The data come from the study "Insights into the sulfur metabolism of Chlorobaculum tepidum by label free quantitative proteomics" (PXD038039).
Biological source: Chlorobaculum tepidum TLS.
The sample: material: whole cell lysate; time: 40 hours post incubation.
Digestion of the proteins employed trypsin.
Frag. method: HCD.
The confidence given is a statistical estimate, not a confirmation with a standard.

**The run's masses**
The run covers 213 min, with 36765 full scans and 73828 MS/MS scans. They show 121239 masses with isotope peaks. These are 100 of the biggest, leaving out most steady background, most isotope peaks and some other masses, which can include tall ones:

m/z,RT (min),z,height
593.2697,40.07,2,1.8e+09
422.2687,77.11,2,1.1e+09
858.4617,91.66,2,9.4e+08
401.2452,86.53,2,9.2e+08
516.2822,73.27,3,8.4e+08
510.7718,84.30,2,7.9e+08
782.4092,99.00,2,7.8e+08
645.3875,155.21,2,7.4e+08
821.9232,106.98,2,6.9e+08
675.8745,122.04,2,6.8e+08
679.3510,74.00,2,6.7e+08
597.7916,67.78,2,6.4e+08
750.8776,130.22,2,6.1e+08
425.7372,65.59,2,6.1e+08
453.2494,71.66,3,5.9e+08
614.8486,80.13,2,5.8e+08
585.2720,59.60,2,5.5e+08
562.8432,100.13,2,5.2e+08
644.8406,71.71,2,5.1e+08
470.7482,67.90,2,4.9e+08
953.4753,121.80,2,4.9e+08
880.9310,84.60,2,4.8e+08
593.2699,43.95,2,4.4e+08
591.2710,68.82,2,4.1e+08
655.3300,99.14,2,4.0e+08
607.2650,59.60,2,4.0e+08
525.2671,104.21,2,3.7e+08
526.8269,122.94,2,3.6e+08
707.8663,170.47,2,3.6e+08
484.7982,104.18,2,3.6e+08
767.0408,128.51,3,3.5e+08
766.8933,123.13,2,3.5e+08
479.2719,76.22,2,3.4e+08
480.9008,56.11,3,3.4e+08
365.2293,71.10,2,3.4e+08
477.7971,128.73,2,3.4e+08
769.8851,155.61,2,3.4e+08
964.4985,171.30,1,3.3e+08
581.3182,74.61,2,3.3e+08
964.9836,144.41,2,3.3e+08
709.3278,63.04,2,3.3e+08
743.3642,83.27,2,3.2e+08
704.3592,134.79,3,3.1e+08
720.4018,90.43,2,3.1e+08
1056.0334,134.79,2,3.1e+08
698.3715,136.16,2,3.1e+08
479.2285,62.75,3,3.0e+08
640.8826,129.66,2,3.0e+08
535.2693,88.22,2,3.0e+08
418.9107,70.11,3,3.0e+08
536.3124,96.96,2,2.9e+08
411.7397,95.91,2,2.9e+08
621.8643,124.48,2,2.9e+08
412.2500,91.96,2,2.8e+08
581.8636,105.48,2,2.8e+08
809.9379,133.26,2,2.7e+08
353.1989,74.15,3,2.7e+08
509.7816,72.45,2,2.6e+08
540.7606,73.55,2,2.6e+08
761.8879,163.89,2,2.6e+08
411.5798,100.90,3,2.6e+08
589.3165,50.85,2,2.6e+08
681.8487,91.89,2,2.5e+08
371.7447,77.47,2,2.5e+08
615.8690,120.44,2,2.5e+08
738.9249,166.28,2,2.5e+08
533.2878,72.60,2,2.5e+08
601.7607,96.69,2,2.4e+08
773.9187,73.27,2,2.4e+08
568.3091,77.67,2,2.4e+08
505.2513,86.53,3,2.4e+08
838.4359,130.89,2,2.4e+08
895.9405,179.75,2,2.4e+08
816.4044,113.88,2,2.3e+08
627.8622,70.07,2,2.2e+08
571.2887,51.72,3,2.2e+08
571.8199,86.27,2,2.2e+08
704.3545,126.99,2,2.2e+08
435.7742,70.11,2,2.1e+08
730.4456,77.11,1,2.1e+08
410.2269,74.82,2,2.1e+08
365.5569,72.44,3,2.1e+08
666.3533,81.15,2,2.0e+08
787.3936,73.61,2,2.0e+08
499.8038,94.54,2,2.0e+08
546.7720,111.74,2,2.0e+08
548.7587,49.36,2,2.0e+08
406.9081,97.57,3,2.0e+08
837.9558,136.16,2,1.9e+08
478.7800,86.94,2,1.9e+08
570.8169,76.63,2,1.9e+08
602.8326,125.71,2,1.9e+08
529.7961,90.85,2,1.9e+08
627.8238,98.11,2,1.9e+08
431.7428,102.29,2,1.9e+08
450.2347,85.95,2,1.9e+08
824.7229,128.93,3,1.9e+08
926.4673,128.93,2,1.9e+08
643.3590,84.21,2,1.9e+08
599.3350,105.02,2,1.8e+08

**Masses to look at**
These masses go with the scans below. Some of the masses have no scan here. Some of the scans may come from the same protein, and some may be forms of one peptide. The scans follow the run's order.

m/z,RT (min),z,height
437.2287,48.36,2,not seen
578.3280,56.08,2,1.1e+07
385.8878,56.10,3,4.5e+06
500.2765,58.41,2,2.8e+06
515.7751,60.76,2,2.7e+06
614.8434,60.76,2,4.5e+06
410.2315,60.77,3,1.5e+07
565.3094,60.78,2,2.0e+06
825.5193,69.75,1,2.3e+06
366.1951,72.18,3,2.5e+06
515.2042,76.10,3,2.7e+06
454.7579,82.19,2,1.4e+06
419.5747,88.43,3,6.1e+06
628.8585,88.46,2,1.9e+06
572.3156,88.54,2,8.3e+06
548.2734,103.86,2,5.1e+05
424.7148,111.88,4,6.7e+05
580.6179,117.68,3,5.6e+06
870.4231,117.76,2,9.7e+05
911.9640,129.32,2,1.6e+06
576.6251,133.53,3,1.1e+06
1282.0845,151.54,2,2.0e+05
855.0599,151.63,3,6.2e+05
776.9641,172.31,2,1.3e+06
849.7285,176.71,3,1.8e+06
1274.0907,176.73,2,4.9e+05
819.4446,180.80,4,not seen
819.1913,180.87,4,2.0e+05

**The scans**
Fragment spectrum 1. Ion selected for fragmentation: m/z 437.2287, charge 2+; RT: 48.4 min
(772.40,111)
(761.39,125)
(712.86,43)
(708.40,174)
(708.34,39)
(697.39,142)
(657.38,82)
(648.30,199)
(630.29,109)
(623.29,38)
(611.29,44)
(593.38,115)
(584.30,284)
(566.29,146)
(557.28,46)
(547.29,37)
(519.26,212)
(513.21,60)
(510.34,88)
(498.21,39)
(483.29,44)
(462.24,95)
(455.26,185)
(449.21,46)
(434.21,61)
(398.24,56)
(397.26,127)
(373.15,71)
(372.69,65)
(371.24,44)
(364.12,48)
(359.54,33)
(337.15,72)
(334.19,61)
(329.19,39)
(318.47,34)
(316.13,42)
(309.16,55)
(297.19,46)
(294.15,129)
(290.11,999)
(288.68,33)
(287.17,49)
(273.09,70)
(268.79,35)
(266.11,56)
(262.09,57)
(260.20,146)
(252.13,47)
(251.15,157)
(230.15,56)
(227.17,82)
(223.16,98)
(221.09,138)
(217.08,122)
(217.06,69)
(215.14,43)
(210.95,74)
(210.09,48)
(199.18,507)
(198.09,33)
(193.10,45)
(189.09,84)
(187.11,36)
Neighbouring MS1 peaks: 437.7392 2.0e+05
Peak annotations:
260.20 y2 +IK
397.26 y3 +H
510.34 y4 +L
657.38 y5 +M[Oxidation]
329.19 y5++
772.40 y6 +D
217.08 b2 +TD
364.12 b3 +M[Oxidation]
593.38 y5-CH4SO
297.19 y5-CH4SO++
708.40 y6-CH4SO
189.09 a2
Candidate peptides:
#1 TDM[Oxidation]LHIK (90%)
Protein: Glycogen synthase (glgA, Q8KAY6)
Likely interfering peptide: ILEGPAM[Oxidation]K, 2+, precursor 437.74. Ions: b2 227.17, y2 294.15, y4 462.24, y5 519.26, y6 648.30, y7 761.39

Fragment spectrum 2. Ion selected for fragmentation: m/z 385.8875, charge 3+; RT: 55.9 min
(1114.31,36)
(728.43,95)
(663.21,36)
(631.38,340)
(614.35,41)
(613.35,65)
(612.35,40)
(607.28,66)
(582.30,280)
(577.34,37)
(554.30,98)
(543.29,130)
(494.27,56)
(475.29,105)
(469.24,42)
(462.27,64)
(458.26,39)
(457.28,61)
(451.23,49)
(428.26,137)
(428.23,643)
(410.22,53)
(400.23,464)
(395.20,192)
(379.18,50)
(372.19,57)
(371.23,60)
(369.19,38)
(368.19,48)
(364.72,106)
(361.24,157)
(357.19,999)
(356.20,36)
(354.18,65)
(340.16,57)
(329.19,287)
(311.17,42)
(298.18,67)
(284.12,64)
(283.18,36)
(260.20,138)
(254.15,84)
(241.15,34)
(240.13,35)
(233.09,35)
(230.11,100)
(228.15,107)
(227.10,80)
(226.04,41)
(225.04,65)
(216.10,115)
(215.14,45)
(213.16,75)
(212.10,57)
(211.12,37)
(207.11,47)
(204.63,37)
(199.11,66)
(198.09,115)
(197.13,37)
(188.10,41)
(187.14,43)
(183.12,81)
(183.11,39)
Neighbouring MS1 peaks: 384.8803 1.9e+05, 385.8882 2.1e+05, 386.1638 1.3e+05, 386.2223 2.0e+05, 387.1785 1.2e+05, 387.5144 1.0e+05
Peak annotations:
260.20 y2 +LK
361.24 y3 +T
475.29 y4 +N
631.38 y6 +GV
728.43 y7 +P
364.72 y7++
228.15 b2 +RA
357.19 b3 +E
428.23 b4 +A
582.30 b6 +PG
457.28 y4-H2O
458.26 y4-NH3
614.35 y6-NH3
356.20 y7-NH3++
211.12 b2-NH3
340.16 b3-NH3
410.22 b4-H2O
329.19 a3
400.23 a4
554.30 a6
187.14 int(TL-CO)
188.10 int(NT-CO)
197.13 int(TL-H2O)
198.09 int(NT-H2O)
215.14 int(TL)
216.10 int(NT)
254.15 int(PGV)
368.19 int(PGVN)
372.19 int(GVNT)
469.24 int(PGVNT)
Candidate peptides:
#1 RAEAPGVNTLK (99%)
Protein: Hydrogenase/sulfur reductase, gamma subunit (hydG-2, Q8KD07)

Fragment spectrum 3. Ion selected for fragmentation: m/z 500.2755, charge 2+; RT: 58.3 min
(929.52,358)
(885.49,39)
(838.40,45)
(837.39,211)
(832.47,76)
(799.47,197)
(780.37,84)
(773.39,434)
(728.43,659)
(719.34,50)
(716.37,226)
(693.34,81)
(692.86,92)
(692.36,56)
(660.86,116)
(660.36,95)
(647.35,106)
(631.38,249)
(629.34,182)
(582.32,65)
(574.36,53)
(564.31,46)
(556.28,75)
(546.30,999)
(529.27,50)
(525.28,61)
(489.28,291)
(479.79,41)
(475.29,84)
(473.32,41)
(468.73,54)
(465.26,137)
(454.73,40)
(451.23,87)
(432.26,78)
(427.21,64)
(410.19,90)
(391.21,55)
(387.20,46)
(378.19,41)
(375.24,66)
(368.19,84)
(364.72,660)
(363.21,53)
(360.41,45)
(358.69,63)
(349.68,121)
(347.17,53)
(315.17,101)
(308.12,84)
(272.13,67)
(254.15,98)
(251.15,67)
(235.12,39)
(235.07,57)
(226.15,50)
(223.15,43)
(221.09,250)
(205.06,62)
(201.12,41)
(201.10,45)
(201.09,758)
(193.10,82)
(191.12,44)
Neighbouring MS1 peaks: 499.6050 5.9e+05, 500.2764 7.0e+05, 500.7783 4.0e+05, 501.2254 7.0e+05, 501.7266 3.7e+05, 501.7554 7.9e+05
Against scan 2, this peptide measures about 156.10 Da lighter. Recurring here: that scan's y4, y6, y7 and y7++. Shifted by that mass: that scan's b3 to 201.09 (b2 here), b4 to 272.13 (b3 here).
Peak annotations:
475.29 y4
574.36 y5 +V
631.38 y6 +G
728.43 y7 +P
364.72 y7++
799.47 y8 +A
201.09 b2 +AE
272.13 b3 +A
254.15 int(PGV)
368.19 int(PGVN)
582.32 int(PGVNTL)
Candidate peptides:
#1 AEAPGVNTLK (99%)
Protein: Hydrogenase/sulfur reductase, gamma subunit (hydG-2, Q8KD07)
Likely interfering peptide: LGM[Oxidation]LHPGKGTNTVR, 3+, precursor 499.60. Ions: y3 375.24, y4 489.28, y6 647.35, y8 832.47, y9 929.52

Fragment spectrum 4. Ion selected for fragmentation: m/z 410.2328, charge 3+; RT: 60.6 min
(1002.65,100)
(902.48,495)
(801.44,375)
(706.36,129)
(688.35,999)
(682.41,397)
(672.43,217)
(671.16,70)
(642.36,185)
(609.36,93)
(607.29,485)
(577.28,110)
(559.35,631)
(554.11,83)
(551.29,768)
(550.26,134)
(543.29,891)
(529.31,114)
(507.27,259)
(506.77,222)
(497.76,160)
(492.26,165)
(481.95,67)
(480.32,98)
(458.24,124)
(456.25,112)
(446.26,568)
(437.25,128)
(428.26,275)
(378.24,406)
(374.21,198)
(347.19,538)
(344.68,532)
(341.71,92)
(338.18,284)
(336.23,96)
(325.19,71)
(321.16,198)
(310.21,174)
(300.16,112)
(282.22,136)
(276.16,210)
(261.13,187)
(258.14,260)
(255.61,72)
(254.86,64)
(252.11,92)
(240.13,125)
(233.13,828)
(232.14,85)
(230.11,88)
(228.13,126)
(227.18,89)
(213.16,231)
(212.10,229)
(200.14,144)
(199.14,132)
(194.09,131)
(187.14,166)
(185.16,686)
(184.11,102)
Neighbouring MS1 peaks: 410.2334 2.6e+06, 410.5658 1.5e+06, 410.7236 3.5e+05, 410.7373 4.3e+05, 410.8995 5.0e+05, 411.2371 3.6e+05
Peak annotations:
338.18 y2 +YR
437.25 y3 +V
551.29 y4 +N
688.35 y5 +H
344.68 y5++
801.44 y6 +I
902.48 y7 +T
199.14 b2 +VV
446.26 b8++
321.16 y2-NH3
506.77 y8-H2O++
507.27 y8-NH3++
Candidate peptides:
#1 VVQTIHNVYR (99%)
Protein: Glycogen synthase (glgA, Q8KAY6)
Likely interfering peptide: M[Oxidation]LIVAEK, 2+, precursor 410.24. Ions: b2 261.13, y2 276.16, y3 347.19, b3 374.21, y5 559.35, y6 672.43

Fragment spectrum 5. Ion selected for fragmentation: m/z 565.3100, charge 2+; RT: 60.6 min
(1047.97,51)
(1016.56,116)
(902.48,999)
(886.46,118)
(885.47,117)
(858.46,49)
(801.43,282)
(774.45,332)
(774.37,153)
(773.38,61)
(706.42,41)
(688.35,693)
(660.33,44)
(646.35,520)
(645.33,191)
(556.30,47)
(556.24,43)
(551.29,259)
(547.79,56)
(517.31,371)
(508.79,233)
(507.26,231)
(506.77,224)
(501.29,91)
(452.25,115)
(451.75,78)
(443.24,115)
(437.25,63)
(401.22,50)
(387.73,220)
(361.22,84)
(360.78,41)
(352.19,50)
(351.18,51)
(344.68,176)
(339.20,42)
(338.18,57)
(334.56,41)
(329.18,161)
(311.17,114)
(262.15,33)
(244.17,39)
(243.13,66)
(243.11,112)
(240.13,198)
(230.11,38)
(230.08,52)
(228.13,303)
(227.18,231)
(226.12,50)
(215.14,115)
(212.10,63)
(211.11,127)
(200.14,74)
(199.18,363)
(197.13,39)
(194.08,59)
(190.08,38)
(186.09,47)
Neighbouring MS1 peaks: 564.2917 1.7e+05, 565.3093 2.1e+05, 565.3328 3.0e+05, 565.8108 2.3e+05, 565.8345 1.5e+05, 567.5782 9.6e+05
Against scan 4, this peptide measures about 99.07 Da lighter. The two peak together, so the shorter may have broken off the longer in the ion source. Shared peaks include that scan's y2, y3, y4, y5, y5++, y6 and y7.
Peak annotations:
338.18 y2 +YR
437.25 y3 +V
551.29 y4 +N
688.35 y5 +H
344.68 y5++
801.43 y6 +I
401.22 y6++
902.48 y7 +T
451.75 y7++
228.13 b2 +VQ
329.18 b3 +T
506.77 y8-H2O++
507.26 y8-NH3++
211.11 b2-NH3
311.17 b3-H2O
200.14 a2
556.30 p-H2O++
197.13 int(TI-H2O)
212.10 int(QT-H2O)
215.14 int(TI)
230.11 int(QT)
351.18 int(HNV)
352.19 int(TIH)
Candidate peptides:
#1 VQTIHNVYR (99%)
Protein: Glycogen synthase (glgA, Q8KAY6)

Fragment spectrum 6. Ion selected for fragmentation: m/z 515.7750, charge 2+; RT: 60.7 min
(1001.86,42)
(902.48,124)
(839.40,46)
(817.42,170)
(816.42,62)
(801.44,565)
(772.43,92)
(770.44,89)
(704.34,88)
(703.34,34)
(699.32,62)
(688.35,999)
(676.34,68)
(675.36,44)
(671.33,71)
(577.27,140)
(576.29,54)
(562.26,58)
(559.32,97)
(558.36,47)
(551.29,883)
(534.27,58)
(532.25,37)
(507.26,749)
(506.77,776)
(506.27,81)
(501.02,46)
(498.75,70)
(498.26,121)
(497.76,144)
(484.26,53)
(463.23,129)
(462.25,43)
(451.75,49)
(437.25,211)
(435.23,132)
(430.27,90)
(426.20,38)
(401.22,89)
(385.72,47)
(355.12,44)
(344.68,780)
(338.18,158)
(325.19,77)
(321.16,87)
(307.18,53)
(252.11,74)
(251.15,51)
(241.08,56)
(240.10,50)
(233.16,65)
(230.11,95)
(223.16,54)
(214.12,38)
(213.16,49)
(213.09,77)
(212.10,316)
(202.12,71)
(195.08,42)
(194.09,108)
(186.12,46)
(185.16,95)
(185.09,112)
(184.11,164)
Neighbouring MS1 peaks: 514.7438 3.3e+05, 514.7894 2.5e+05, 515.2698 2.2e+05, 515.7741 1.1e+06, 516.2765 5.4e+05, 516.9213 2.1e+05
Relative to scan 5, the neutral mass is about 99.07 Da lighter. The two peak together, so the shorter may have broken off the longer in the ion source. Shared peaks include scan 5's y3, y4, y5, y5++, y6, y6++, y7 and y7++. Shifted by that mass: scan 5's b3 to 230.11 (b2 here).
Peak annotations:
338.18 y2 +YR
437.25 y3 +V
551.29 y4 +N
688.35 y5 +H
344.68 y5++
801.44 y6 +I
401.22 y6++
902.48 y7 +T
451.75 y7++
230.11 b2 +QT
321.16 y2-NH3
534.27 y4-NH3
671.33 y5-NH3
212.10 b2-H2O
213.09 b2-NH3
325.19 b3-H2O
462.25 b4-H2O
463.23 b4-NH3
576.29 b5-H2O
577.27 b5-NH3
675.36 b6-H2O
676.34 b6-NH3
839.40 b7-NH3
202.12 a2
506.77 p-H2O++
507.26 p-NH3++
186.12 int(NV-CO)
214.12 int(NV)
223.16 int(IH-CO)
251.15 int(IH)
252.11 int(HN)
Candidate peptides:
#1 QTIHNVYR (99%)
Protein: Glycogen synthase (glgA, Q8KAY6)

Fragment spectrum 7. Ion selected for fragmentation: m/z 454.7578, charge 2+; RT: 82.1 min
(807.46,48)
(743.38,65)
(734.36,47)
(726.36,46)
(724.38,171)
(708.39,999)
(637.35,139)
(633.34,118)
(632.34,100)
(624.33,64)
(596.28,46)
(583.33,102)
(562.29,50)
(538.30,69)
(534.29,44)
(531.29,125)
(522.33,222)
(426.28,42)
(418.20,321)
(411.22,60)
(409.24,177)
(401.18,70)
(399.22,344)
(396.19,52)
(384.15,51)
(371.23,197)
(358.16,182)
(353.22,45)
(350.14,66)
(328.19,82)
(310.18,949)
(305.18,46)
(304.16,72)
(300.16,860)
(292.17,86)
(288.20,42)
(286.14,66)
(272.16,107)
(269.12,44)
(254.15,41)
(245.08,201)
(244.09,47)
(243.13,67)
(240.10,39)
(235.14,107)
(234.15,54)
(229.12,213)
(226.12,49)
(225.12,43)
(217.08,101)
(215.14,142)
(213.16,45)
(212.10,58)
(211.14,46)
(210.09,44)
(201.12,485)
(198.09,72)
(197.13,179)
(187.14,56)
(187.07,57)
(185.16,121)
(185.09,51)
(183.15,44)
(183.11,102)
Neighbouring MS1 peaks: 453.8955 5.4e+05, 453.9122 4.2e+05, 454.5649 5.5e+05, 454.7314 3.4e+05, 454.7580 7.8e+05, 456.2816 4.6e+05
Peak annotations:
310.18 y2 +YK
409.24 y3 +V
522.33 y4 +L
637.35 y5 +D
708.39 y6 +A
807.46 y7 +V
201.12 b2 +TV
272.16 b3 +A
292.17 y2-H2O
183.11 b2-H2O
254.15 b3-H2O
286.14 int(VAD)
300.16 int(ADL)
328.19 int(DLV)
399.22 int(VADL)
Candidate peptides:
#1 TVADLVYK (99%)
Protein: Hydrogenase/sulfur reductase, gamma subunit (hydG-2, Q8KD07)

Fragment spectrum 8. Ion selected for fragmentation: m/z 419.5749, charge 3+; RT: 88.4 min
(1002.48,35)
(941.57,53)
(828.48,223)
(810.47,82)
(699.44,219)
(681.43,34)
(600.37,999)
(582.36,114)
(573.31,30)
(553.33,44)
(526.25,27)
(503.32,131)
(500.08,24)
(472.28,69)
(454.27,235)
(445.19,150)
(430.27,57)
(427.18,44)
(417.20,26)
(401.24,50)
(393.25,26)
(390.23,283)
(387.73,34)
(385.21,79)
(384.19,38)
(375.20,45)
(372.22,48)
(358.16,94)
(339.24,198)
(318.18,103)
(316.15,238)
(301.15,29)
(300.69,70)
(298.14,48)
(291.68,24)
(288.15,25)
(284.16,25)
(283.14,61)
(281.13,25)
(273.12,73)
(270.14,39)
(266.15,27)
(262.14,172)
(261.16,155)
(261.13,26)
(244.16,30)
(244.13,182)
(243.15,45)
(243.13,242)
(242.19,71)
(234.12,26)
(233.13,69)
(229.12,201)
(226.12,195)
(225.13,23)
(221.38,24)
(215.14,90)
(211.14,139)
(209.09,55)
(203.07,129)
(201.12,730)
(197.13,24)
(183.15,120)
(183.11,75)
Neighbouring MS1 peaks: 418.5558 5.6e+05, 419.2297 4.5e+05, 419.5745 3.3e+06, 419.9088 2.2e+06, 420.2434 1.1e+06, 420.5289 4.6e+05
Peak annotations:
262.14 y2 +DK
390.23 y3 +K
503.32 y4 +L
600.37 y5 +P
300.69 y5++
699.44 y6 +V
828.48 y7 +E
941.57 y8 +I
201.12 b2 +LS
316.15 b3 +D
244.13 y2-H2O
372.22 y3-H2O
582.36 y5-H2O
291.68 y5-H2O++
681.43 y6-H2O
810.47 y7-H2O
183.11 b2-H2O
298.14 b3-H2O
288.15 a3
183.15 int(PL-CO)
197.13 int(VP)
203.07 int(SD)
211.14 int(PL)
215.14 int(IE-CO)
229.12 int(DI)
242.19 int(LK)
243.13 int(IE)
339.24 int(PLK)
358.16 int(DIE)
445.19 int(SDIE)
454.27 int(PLKD)
Candidate peptides:
#1 LSDIEVPLKDK (99%)
Protein: Glycogen synthase (glgA, Q8KAY6)

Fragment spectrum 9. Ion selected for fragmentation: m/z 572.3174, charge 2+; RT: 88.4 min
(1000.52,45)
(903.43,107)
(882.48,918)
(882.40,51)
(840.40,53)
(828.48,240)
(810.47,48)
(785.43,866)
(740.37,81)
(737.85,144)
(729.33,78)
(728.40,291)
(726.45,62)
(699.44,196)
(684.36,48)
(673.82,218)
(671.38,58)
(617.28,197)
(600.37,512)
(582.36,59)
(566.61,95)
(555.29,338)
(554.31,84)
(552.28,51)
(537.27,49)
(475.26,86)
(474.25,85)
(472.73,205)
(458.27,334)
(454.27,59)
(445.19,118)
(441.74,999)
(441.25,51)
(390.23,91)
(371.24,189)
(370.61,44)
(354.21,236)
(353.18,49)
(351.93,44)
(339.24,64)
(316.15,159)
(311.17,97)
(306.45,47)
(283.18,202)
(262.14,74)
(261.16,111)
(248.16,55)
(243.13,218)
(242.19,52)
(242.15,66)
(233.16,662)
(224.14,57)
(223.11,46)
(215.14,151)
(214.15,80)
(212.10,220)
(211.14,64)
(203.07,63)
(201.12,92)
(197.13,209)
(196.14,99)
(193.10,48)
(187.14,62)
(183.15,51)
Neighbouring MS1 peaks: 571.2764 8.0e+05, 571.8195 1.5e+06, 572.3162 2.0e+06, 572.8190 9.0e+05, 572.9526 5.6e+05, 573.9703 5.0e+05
Relative to scan 8, the neutral mass is about 113.08 Da lighter. The peaks in common include that scan's y2, y3, y5, y6 and y7. Shifted by that mass: that scan's b3 to 203.07 (b2 here).
Peak annotations:
262.14 y2 +DK
390.23 y3 +K
600.37 y5 +PL
699.44 y6 +V
828.48 y7 +E
203.07 b2 +SD
316.15 b3 +I
445.19 b4 +E
582.36 y5-H2O
810.47 y7-H2O
339.24 int(PLK)
454.27 int(PLKD)
Candidate peptides:
#1 SDIEVPLKDK (95%)
Protein: Glycogen synthase (glgA, Q8KAY6)
Likely interfering peptide: FIPGGVNSPVR, 2+, precursor 571.82. Ions: b2 261.16, y3 371.24, y4 458.27, y6 671.38, y7 728.40, y8 785.43, y9 882.48

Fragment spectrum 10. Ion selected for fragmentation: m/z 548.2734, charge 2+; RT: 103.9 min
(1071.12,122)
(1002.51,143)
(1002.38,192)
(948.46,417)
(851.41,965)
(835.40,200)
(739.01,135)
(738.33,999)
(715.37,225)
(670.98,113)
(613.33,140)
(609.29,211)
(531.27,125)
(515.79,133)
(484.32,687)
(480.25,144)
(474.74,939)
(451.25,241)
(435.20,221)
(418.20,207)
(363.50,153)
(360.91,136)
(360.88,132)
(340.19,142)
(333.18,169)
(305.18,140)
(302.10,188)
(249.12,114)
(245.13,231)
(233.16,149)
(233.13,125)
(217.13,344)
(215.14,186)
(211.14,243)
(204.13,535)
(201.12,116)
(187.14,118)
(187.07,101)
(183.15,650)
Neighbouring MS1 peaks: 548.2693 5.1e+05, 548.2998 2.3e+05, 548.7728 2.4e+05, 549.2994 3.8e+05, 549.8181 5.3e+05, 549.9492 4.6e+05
Peak annotations:
204.13 y2 +GK
333.18 y3 +E
480.25 y4 +F
609.29 y5 +E
738.33 y6 +E
851.41 y7 +I
948.46 y8 +P
474.74 y8++
245.13 b2 +FP
217.13 a2
183.15 int(PI-CO)
187.07 int(EG)
211.14 int(PI)
340.19 int(PIE)
Candidate peptides:
#1 FPIEEFEGK (99%)
Protein: Hydrogenase/sulfur reductase, gamma subunit (hydG-2, Q8KD07)

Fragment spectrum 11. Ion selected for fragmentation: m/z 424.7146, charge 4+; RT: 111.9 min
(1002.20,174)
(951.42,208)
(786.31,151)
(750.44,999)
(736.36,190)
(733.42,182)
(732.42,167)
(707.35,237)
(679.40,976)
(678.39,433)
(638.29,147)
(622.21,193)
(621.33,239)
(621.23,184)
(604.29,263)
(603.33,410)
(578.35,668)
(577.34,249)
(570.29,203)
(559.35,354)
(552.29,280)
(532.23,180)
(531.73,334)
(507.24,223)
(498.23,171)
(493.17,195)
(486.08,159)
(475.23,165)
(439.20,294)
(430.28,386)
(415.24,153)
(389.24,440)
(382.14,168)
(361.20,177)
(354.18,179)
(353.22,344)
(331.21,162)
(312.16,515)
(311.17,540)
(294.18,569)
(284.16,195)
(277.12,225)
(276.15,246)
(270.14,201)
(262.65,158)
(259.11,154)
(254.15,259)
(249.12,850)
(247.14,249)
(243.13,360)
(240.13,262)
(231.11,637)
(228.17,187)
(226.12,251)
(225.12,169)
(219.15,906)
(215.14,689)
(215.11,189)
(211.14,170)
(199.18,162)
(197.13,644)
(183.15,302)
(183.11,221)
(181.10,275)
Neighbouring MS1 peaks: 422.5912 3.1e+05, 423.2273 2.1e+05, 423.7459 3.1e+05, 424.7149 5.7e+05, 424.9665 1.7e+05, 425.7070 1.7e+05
Peak annotations:
294.18 y2 +FK
570.29 y4 +EF
707.35 y5 +H
354.18 y5++
951.42 y7 +ED
604.29 y9++ +KQ
243.13 b2 +LE
552.29 y4-H2O
531.73 y8-NH3++
225.12 b2-H2O
215.14 a2
Candidate peptides:
#1 LEFVKQEDHEFFK (99%)
Protein: Hydrogenase/sulfur reductase, gamma subunit (hydG-2, Q8KD07)

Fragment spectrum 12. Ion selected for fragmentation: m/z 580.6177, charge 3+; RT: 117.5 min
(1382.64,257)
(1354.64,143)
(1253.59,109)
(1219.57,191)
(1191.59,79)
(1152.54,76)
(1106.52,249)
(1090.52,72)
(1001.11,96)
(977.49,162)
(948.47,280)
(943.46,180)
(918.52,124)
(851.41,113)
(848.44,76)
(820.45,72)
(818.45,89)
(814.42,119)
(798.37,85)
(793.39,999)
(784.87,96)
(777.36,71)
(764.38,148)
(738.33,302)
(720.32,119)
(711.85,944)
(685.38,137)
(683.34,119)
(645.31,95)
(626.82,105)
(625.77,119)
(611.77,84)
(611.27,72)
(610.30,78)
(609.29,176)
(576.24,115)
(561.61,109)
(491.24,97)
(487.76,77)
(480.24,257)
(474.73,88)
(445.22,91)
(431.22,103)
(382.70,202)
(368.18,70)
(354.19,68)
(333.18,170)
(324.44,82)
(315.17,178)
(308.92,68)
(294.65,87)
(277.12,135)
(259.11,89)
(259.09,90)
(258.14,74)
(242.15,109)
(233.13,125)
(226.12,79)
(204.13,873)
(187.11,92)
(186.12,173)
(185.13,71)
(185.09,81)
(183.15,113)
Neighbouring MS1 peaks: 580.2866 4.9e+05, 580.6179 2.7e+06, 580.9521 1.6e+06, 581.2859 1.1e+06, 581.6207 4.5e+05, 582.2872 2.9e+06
Against scan 10, this peptide measures about 644.30 Da heavier. Shared peaks include that scan's y2, y3, y4, y5, y6, y7, y8 and y8++.
Peak annotations:
204.13 y2 +GK
333.18 y3 +E
480.24 y4 +F
609.29 y5 +E
738.33 y6 +E
851.41 y7 +I
948.47 y8 +P
474.73 y8++
683.34 y11++ +NRF
711.85 y12++ +G
793.39 y13++ +Y
561.61 y14+++ +P
645.31 b6
445.22 b8++ +FP
186.12 y2-H2O
187.11 y2-NH3
315.17 y3-H2O
720.32 y6-H2O
784.87 y13-NH3++
259.09 int(EE)
259.11 int(EF-H2O)
277.12 int(EF)
491.24 int(YGNR)
Candidate peptides:
#1 GPYGNRFPIEEFEGK (99%)
Protein: Hydrogenase/sulfur reductase, gamma subunit (hydG-2, Q8KD07)

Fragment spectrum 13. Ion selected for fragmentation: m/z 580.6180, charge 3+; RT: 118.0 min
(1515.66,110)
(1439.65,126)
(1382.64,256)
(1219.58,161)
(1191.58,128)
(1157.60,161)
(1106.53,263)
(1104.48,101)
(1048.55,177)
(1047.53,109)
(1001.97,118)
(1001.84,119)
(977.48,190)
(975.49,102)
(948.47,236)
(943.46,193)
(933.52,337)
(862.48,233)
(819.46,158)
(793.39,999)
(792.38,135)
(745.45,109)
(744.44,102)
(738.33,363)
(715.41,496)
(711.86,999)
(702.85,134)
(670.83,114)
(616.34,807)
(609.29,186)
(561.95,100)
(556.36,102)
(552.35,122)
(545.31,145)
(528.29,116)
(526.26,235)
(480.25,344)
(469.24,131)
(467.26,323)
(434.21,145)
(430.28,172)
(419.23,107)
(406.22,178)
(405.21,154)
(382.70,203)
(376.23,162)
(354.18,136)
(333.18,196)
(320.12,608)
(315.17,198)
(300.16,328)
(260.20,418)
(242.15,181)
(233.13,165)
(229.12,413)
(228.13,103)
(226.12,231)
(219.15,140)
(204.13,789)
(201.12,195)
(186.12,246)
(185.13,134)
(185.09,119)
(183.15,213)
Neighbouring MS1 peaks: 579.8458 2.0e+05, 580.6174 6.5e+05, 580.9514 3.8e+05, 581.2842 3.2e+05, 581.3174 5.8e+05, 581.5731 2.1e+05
Same precursor as scan 12. Shared peaks include scan 12's y2, y3, y4, y5, y6, y8, y12++ and y13++.
Peak annotations:
204.13 y2 +GK
333.18 y3 +E
480.25 y4 +F
609.29 y5 +E
738.33 y6 +E
948.47 y8 +PI
711.86 y12++
793.39 y13++ +Y
792.38 b7
186.12 y2-H2O
315.17 y3-H2O
702.85 y12-H2O++
Candidate peptides:
#1 GPYGNRFPIEEFEGK (99%)
Protein: Hydrogenase/sulfur reductase, gamma subunit (hydG-2, Q8KD07)

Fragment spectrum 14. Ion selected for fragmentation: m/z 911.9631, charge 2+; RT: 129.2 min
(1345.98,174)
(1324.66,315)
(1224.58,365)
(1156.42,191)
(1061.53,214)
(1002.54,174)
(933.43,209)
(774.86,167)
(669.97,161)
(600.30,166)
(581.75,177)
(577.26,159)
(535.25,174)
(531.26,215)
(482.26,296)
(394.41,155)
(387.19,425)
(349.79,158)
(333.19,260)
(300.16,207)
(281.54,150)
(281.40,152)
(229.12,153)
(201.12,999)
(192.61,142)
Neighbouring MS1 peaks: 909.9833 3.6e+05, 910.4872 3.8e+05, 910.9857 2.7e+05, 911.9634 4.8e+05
Peak annotations:
333.19 y2 +WK
577.26 y4 +DE
933.43 y7 +NEL
1061.53 y8 +K
531.26 y8++
1224.58 y9 +Y
201.12 b2 +TV
387.19 b4 +AD
482.26 b5-H2O
229.12 int(DL)
300.16 int(ADL)
535.25 int(YKNE)
Candidate peptides:
#1 TVADLVYKNELDEWK (99%)
Protein: Hydrogenase/sulfur reductase, gamma subunit (hydG-2, Q8KD07)

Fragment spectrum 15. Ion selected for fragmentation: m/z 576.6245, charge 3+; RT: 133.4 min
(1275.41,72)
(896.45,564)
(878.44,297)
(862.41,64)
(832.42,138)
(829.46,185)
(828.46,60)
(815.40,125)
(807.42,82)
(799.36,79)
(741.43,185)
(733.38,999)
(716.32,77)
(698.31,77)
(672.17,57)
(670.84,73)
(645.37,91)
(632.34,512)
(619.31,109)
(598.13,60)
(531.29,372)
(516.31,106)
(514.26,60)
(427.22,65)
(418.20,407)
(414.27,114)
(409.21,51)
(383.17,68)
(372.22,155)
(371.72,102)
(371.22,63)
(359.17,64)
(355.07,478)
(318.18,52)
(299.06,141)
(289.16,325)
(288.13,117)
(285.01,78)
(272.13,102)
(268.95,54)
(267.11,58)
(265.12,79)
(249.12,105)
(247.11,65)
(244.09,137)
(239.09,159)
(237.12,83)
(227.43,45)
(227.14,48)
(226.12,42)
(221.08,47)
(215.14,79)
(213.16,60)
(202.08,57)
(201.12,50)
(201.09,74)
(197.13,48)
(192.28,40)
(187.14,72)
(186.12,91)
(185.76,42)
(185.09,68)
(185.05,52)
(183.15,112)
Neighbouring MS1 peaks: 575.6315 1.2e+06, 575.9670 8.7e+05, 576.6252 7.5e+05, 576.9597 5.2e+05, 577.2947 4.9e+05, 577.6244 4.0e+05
Peak annotations:
289.16 y2 +NR
418.20 y3 +E
531.29 y4 +L
632.34 y5 +T
733.38 y6 +T
896.45 y7 +Y
318.18 b3 +LGF
619.31 b6 +TAE
832.42 b8 +NV
272.13 y2-NH3
514.26 y4-NH3
878.44 y7-H2O
716.32 b7-NH3
815.40 b8-NH3
187.14 int(TL-CO)
197.13 int(TL-H2O)
201.09 int(AE)
215.14 int(TL)
237.12 int(YT-CO)
244.09 int(EN)
247.11 int(YT-H2O)
249.12 int(FT)
265.12 int(YT)
Candidate peptides:
#1 LGFTAENVYTTLENR (99%)
Protein: Hydrogenase/sulfur reductase, gamma subunit (hydG-2, Q8KD07)

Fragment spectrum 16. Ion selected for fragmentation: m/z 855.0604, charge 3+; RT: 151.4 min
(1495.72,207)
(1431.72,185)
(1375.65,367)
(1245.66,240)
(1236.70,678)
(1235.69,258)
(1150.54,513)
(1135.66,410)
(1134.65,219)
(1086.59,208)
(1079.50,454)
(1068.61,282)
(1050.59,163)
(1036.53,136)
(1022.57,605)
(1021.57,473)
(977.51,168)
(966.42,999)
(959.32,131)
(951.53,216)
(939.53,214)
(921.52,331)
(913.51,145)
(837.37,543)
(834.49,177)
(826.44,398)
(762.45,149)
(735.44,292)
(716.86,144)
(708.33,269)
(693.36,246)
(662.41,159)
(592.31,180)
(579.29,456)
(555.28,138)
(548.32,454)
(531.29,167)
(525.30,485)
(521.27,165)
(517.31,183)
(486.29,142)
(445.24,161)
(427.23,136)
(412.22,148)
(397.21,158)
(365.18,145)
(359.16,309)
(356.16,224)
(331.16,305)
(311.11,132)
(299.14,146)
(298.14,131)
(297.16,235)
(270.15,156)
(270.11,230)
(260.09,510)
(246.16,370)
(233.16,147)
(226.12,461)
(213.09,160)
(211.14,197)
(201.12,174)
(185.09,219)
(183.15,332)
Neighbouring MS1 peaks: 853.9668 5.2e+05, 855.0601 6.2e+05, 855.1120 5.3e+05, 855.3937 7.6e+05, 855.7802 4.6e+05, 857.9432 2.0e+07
Peak annotations:
246.16 y2 +AR
579.29 y5 +GFE
708.33 y6 +E
837.37 y7 +E
966.42 y8 +E
1079.50 y9 +L
1150.54 y10 +A
1375.65 y12 +PQ
555.28 b6-H2O
297.16 int(PQA)
Candidate peptides:
#1 VSSLADYM[Oxidation]ASFPQALEEEGFEAR (90%)
Protein: Glycogen synthase (glgA, Q8KAY6)
Likely interfering peptide: KPDALPIFSVPSGNYGNLTAGVM[Oxidation]AK, 3+, precursor 855.11. Ions: y3 365.18, b4 412.22, y5 521.27, b5 525.30, y6 592.31, y7 693.36, b7 735.44, y10 977.51, b10 1068.61, y15 1495.72

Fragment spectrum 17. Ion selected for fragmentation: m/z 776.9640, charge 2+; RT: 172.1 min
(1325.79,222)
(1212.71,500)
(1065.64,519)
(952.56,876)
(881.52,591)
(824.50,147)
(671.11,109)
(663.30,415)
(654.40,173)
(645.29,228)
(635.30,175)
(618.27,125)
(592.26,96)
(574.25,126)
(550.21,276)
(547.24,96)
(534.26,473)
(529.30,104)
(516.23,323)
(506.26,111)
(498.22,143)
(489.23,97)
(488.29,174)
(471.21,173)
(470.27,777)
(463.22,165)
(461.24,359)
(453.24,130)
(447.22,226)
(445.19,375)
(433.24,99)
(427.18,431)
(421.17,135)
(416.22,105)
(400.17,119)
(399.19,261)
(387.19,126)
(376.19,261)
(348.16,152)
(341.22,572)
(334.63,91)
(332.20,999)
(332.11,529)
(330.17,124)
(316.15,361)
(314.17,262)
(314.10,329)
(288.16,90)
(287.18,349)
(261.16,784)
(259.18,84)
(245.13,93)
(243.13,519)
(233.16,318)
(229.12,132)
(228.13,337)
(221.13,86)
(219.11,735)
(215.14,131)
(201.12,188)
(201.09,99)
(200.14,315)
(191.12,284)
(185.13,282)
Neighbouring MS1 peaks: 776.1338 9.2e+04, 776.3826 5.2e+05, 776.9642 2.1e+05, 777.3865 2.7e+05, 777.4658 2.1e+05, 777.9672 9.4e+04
Peak annotations:
470.27 y4
654.40 y6 +AL
824.50 y8 +GI
881.52 y9 +G
952.56 y10 +A
1065.64 y11 +I
1212.71 y12 +F
1325.79 y13 +L
228.13 b2 +NL
341.22 b3 +L
488.29 b4 +F
453.24 y4-NH3
200.14 a2
332.20 int(FIA)
Candidate peptides:
#1 NLLFIAGGIALPPTR (99%)
Protein: Hydrogenase/sulfur reductase, gamma subunit (hydG-2, Q8KD07)

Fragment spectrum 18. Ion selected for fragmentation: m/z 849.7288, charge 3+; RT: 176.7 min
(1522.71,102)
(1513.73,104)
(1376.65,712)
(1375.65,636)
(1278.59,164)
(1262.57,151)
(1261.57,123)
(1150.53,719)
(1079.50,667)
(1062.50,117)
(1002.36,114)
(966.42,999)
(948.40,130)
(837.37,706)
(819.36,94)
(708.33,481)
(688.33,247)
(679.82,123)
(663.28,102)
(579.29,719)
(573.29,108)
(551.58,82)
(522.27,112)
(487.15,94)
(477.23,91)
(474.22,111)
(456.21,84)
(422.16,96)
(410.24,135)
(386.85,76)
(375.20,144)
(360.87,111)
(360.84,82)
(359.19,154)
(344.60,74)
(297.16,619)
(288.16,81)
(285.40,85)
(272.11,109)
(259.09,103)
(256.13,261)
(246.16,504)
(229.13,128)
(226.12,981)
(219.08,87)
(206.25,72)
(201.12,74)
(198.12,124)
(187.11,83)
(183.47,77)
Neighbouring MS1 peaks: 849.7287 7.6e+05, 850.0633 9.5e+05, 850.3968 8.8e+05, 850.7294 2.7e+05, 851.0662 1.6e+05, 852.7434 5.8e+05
Against scan 16, the neutral mass is about 15.99 Da lighter. Recurring here: scan 16's y2, y5, y6, y7, y8, y9, y10 and y12.
Peak annotations:
246.16 y2 +AR
375.20 y3 +E
522.27 y4 +F
579.29 y5 +G
708.33 y6 +E
837.37 y7 +E
966.42 y8 +E
1079.50 y9 +L
1150.53 y10 +A
1278.59 y11 +Q
1375.65 y12 +P
688.33 y12++
1522.71 y13 +F
187.11 b2 +VS
573.29 b6
229.13 y2-NH3
819.36 y7-H2O
948.40 y8-H2O
1261.57 y11-NH3
679.82 y12-NH3++
256.13 b3-H2O
198.12 int(PQ-CO)
201.12 int(SL)
226.12 int(PQ)
259.09 int(EE)
288.16 int(SSL)
297.16 int(PQA)
359.19 int(SSLA)
410.24 int(PQAL)
1262.57 y11-NH3 isotope
1376.65 y12 isotope
Candidate peptides:
#1 VSSLADYMASFPQALEEEGFEAR (99%)
Protein: Glycogen synthase (glgA, Q8KAY6)

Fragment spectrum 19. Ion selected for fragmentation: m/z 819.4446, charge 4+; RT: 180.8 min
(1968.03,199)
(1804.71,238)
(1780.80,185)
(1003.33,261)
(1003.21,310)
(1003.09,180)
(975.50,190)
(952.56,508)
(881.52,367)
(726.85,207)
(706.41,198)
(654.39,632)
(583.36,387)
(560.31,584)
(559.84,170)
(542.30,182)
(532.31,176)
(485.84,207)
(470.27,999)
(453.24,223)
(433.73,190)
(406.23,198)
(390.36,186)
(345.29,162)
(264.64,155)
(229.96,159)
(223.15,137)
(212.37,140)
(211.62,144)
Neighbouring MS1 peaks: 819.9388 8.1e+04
Peak annotations:
470.27 y4
583.36 y5 +L
654.39 y6 +A
881.52 y9 +GGI
952.56 y10 +A
453.24 y4-NH3
Candidate peptides:
#1 GPYGNRFPIEEFEGKNLLFIAGGIALPPTR as its M+1 isotope (55%)
Protein: Hydrogenase/sulfur reductase, gamma subunit (hydG-2, Q8KD07), if the peptide is right

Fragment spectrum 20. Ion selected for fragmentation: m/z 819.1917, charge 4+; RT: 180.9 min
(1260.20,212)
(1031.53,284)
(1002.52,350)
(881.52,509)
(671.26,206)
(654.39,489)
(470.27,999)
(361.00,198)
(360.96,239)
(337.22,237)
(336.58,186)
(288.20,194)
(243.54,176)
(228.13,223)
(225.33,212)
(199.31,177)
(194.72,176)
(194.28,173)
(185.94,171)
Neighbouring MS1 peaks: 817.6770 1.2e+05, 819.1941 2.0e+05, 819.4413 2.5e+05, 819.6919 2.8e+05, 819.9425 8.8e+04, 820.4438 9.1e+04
Against scan 17, the neutral mass is about 1720.82 Da heavier. Recurring here: that scan's y4, y6 and y9.
Peak annotations:
470.27 y4
654.39 y6 +AL
881.52 y9 +GGI
1002.52 b9
1031.53 b18++
228.13 int(NL)
Candidate peptides:
#1 GPYGNRFPIEEFEGKNLLFIAGGIALPPTR (60%)
Protein: Hydrogenase/sulfur reductase, gamma subunit (hydG-2, Q8KD07), if the peptide is right

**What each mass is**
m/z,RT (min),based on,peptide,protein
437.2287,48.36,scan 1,TDM[Oxidation]LHIK,glgA
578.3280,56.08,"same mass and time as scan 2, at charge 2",RAEAPGVNTLK,hydG-2
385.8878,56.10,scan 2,RAEAPGVNTLK,hydG-2
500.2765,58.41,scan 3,AEAPGVNTLK,hydG-2
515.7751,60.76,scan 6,QTIHNVYR,glgA
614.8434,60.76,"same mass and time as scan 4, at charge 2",VVQTIHNVYR,glgA
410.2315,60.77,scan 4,VVQTIHNVYR,glgA
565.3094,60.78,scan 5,VQTIHNVYR,glgA
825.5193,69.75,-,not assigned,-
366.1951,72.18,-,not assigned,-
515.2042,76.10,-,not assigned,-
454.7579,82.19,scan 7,TVADLVYK,hydG-2
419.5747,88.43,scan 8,LSDIEVPLKDK,glgA
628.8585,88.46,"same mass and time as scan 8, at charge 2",LSDIEVPLKDK,glgA
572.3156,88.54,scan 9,SDIEVPLKDK,glgA
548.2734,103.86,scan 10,FPIEEFEGK,hydG-2
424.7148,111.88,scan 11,LEFVKQEDHEFFK,hydG-2
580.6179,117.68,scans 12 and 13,GPYGNRFPIEEFEGK,hydG-2
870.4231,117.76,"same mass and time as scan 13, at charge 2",GPYGNRFPIEEFEGK,hydG-2
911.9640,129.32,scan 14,TVADLVYKNELDEWK,hydG-2
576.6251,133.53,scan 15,LGFTAENVYTTLENR,hydG-2
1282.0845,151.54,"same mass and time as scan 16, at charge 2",VSSLADYM[Oxidation]ASFPQALEEEGFEAR,glgA
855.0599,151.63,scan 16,VSSLADYM[Oxidation]ASFPQALEEEGFEAR,glgA
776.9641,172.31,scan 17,NLLFIAGGIALPPTR,hydG-2
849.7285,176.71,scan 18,VSSLADYMASFPQALEEEGFEAR,glgA
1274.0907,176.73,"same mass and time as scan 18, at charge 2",VSSLADYMASFPQALEEEGFEAR,glgA
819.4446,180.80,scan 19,GPYGNRFPIEEFEGKNLLFIAGGIALPPTR as its M+1 isotope (uncertain),"hydG-2, if the peptide is right"
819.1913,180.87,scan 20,GPYGNRFPIEEFEGKNLLFIAGGIALPPTR (uncertain),"hydG-2, if the peptide is right"

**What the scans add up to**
- Scans 1, 4, 5, 6, 8, 9, 16 and 18: 7 peptides of Glycogen synthase (glgA, Q8KAY6). These scans cover residues 21-43, 65-82 and 174-183 of its 488 residues.
- Scans 2, 3, 7, 10, 11, 12, 13, 14, 15 and 17: 9 peptides of Hydrogenase/sulfur reductase, gamma subunit (hydG-2, Q8KD07). These scans cover residues 14-37, 97-126, 150-164 and 226-240 of its 278 residues. Scans 19 and 20 may belong here too.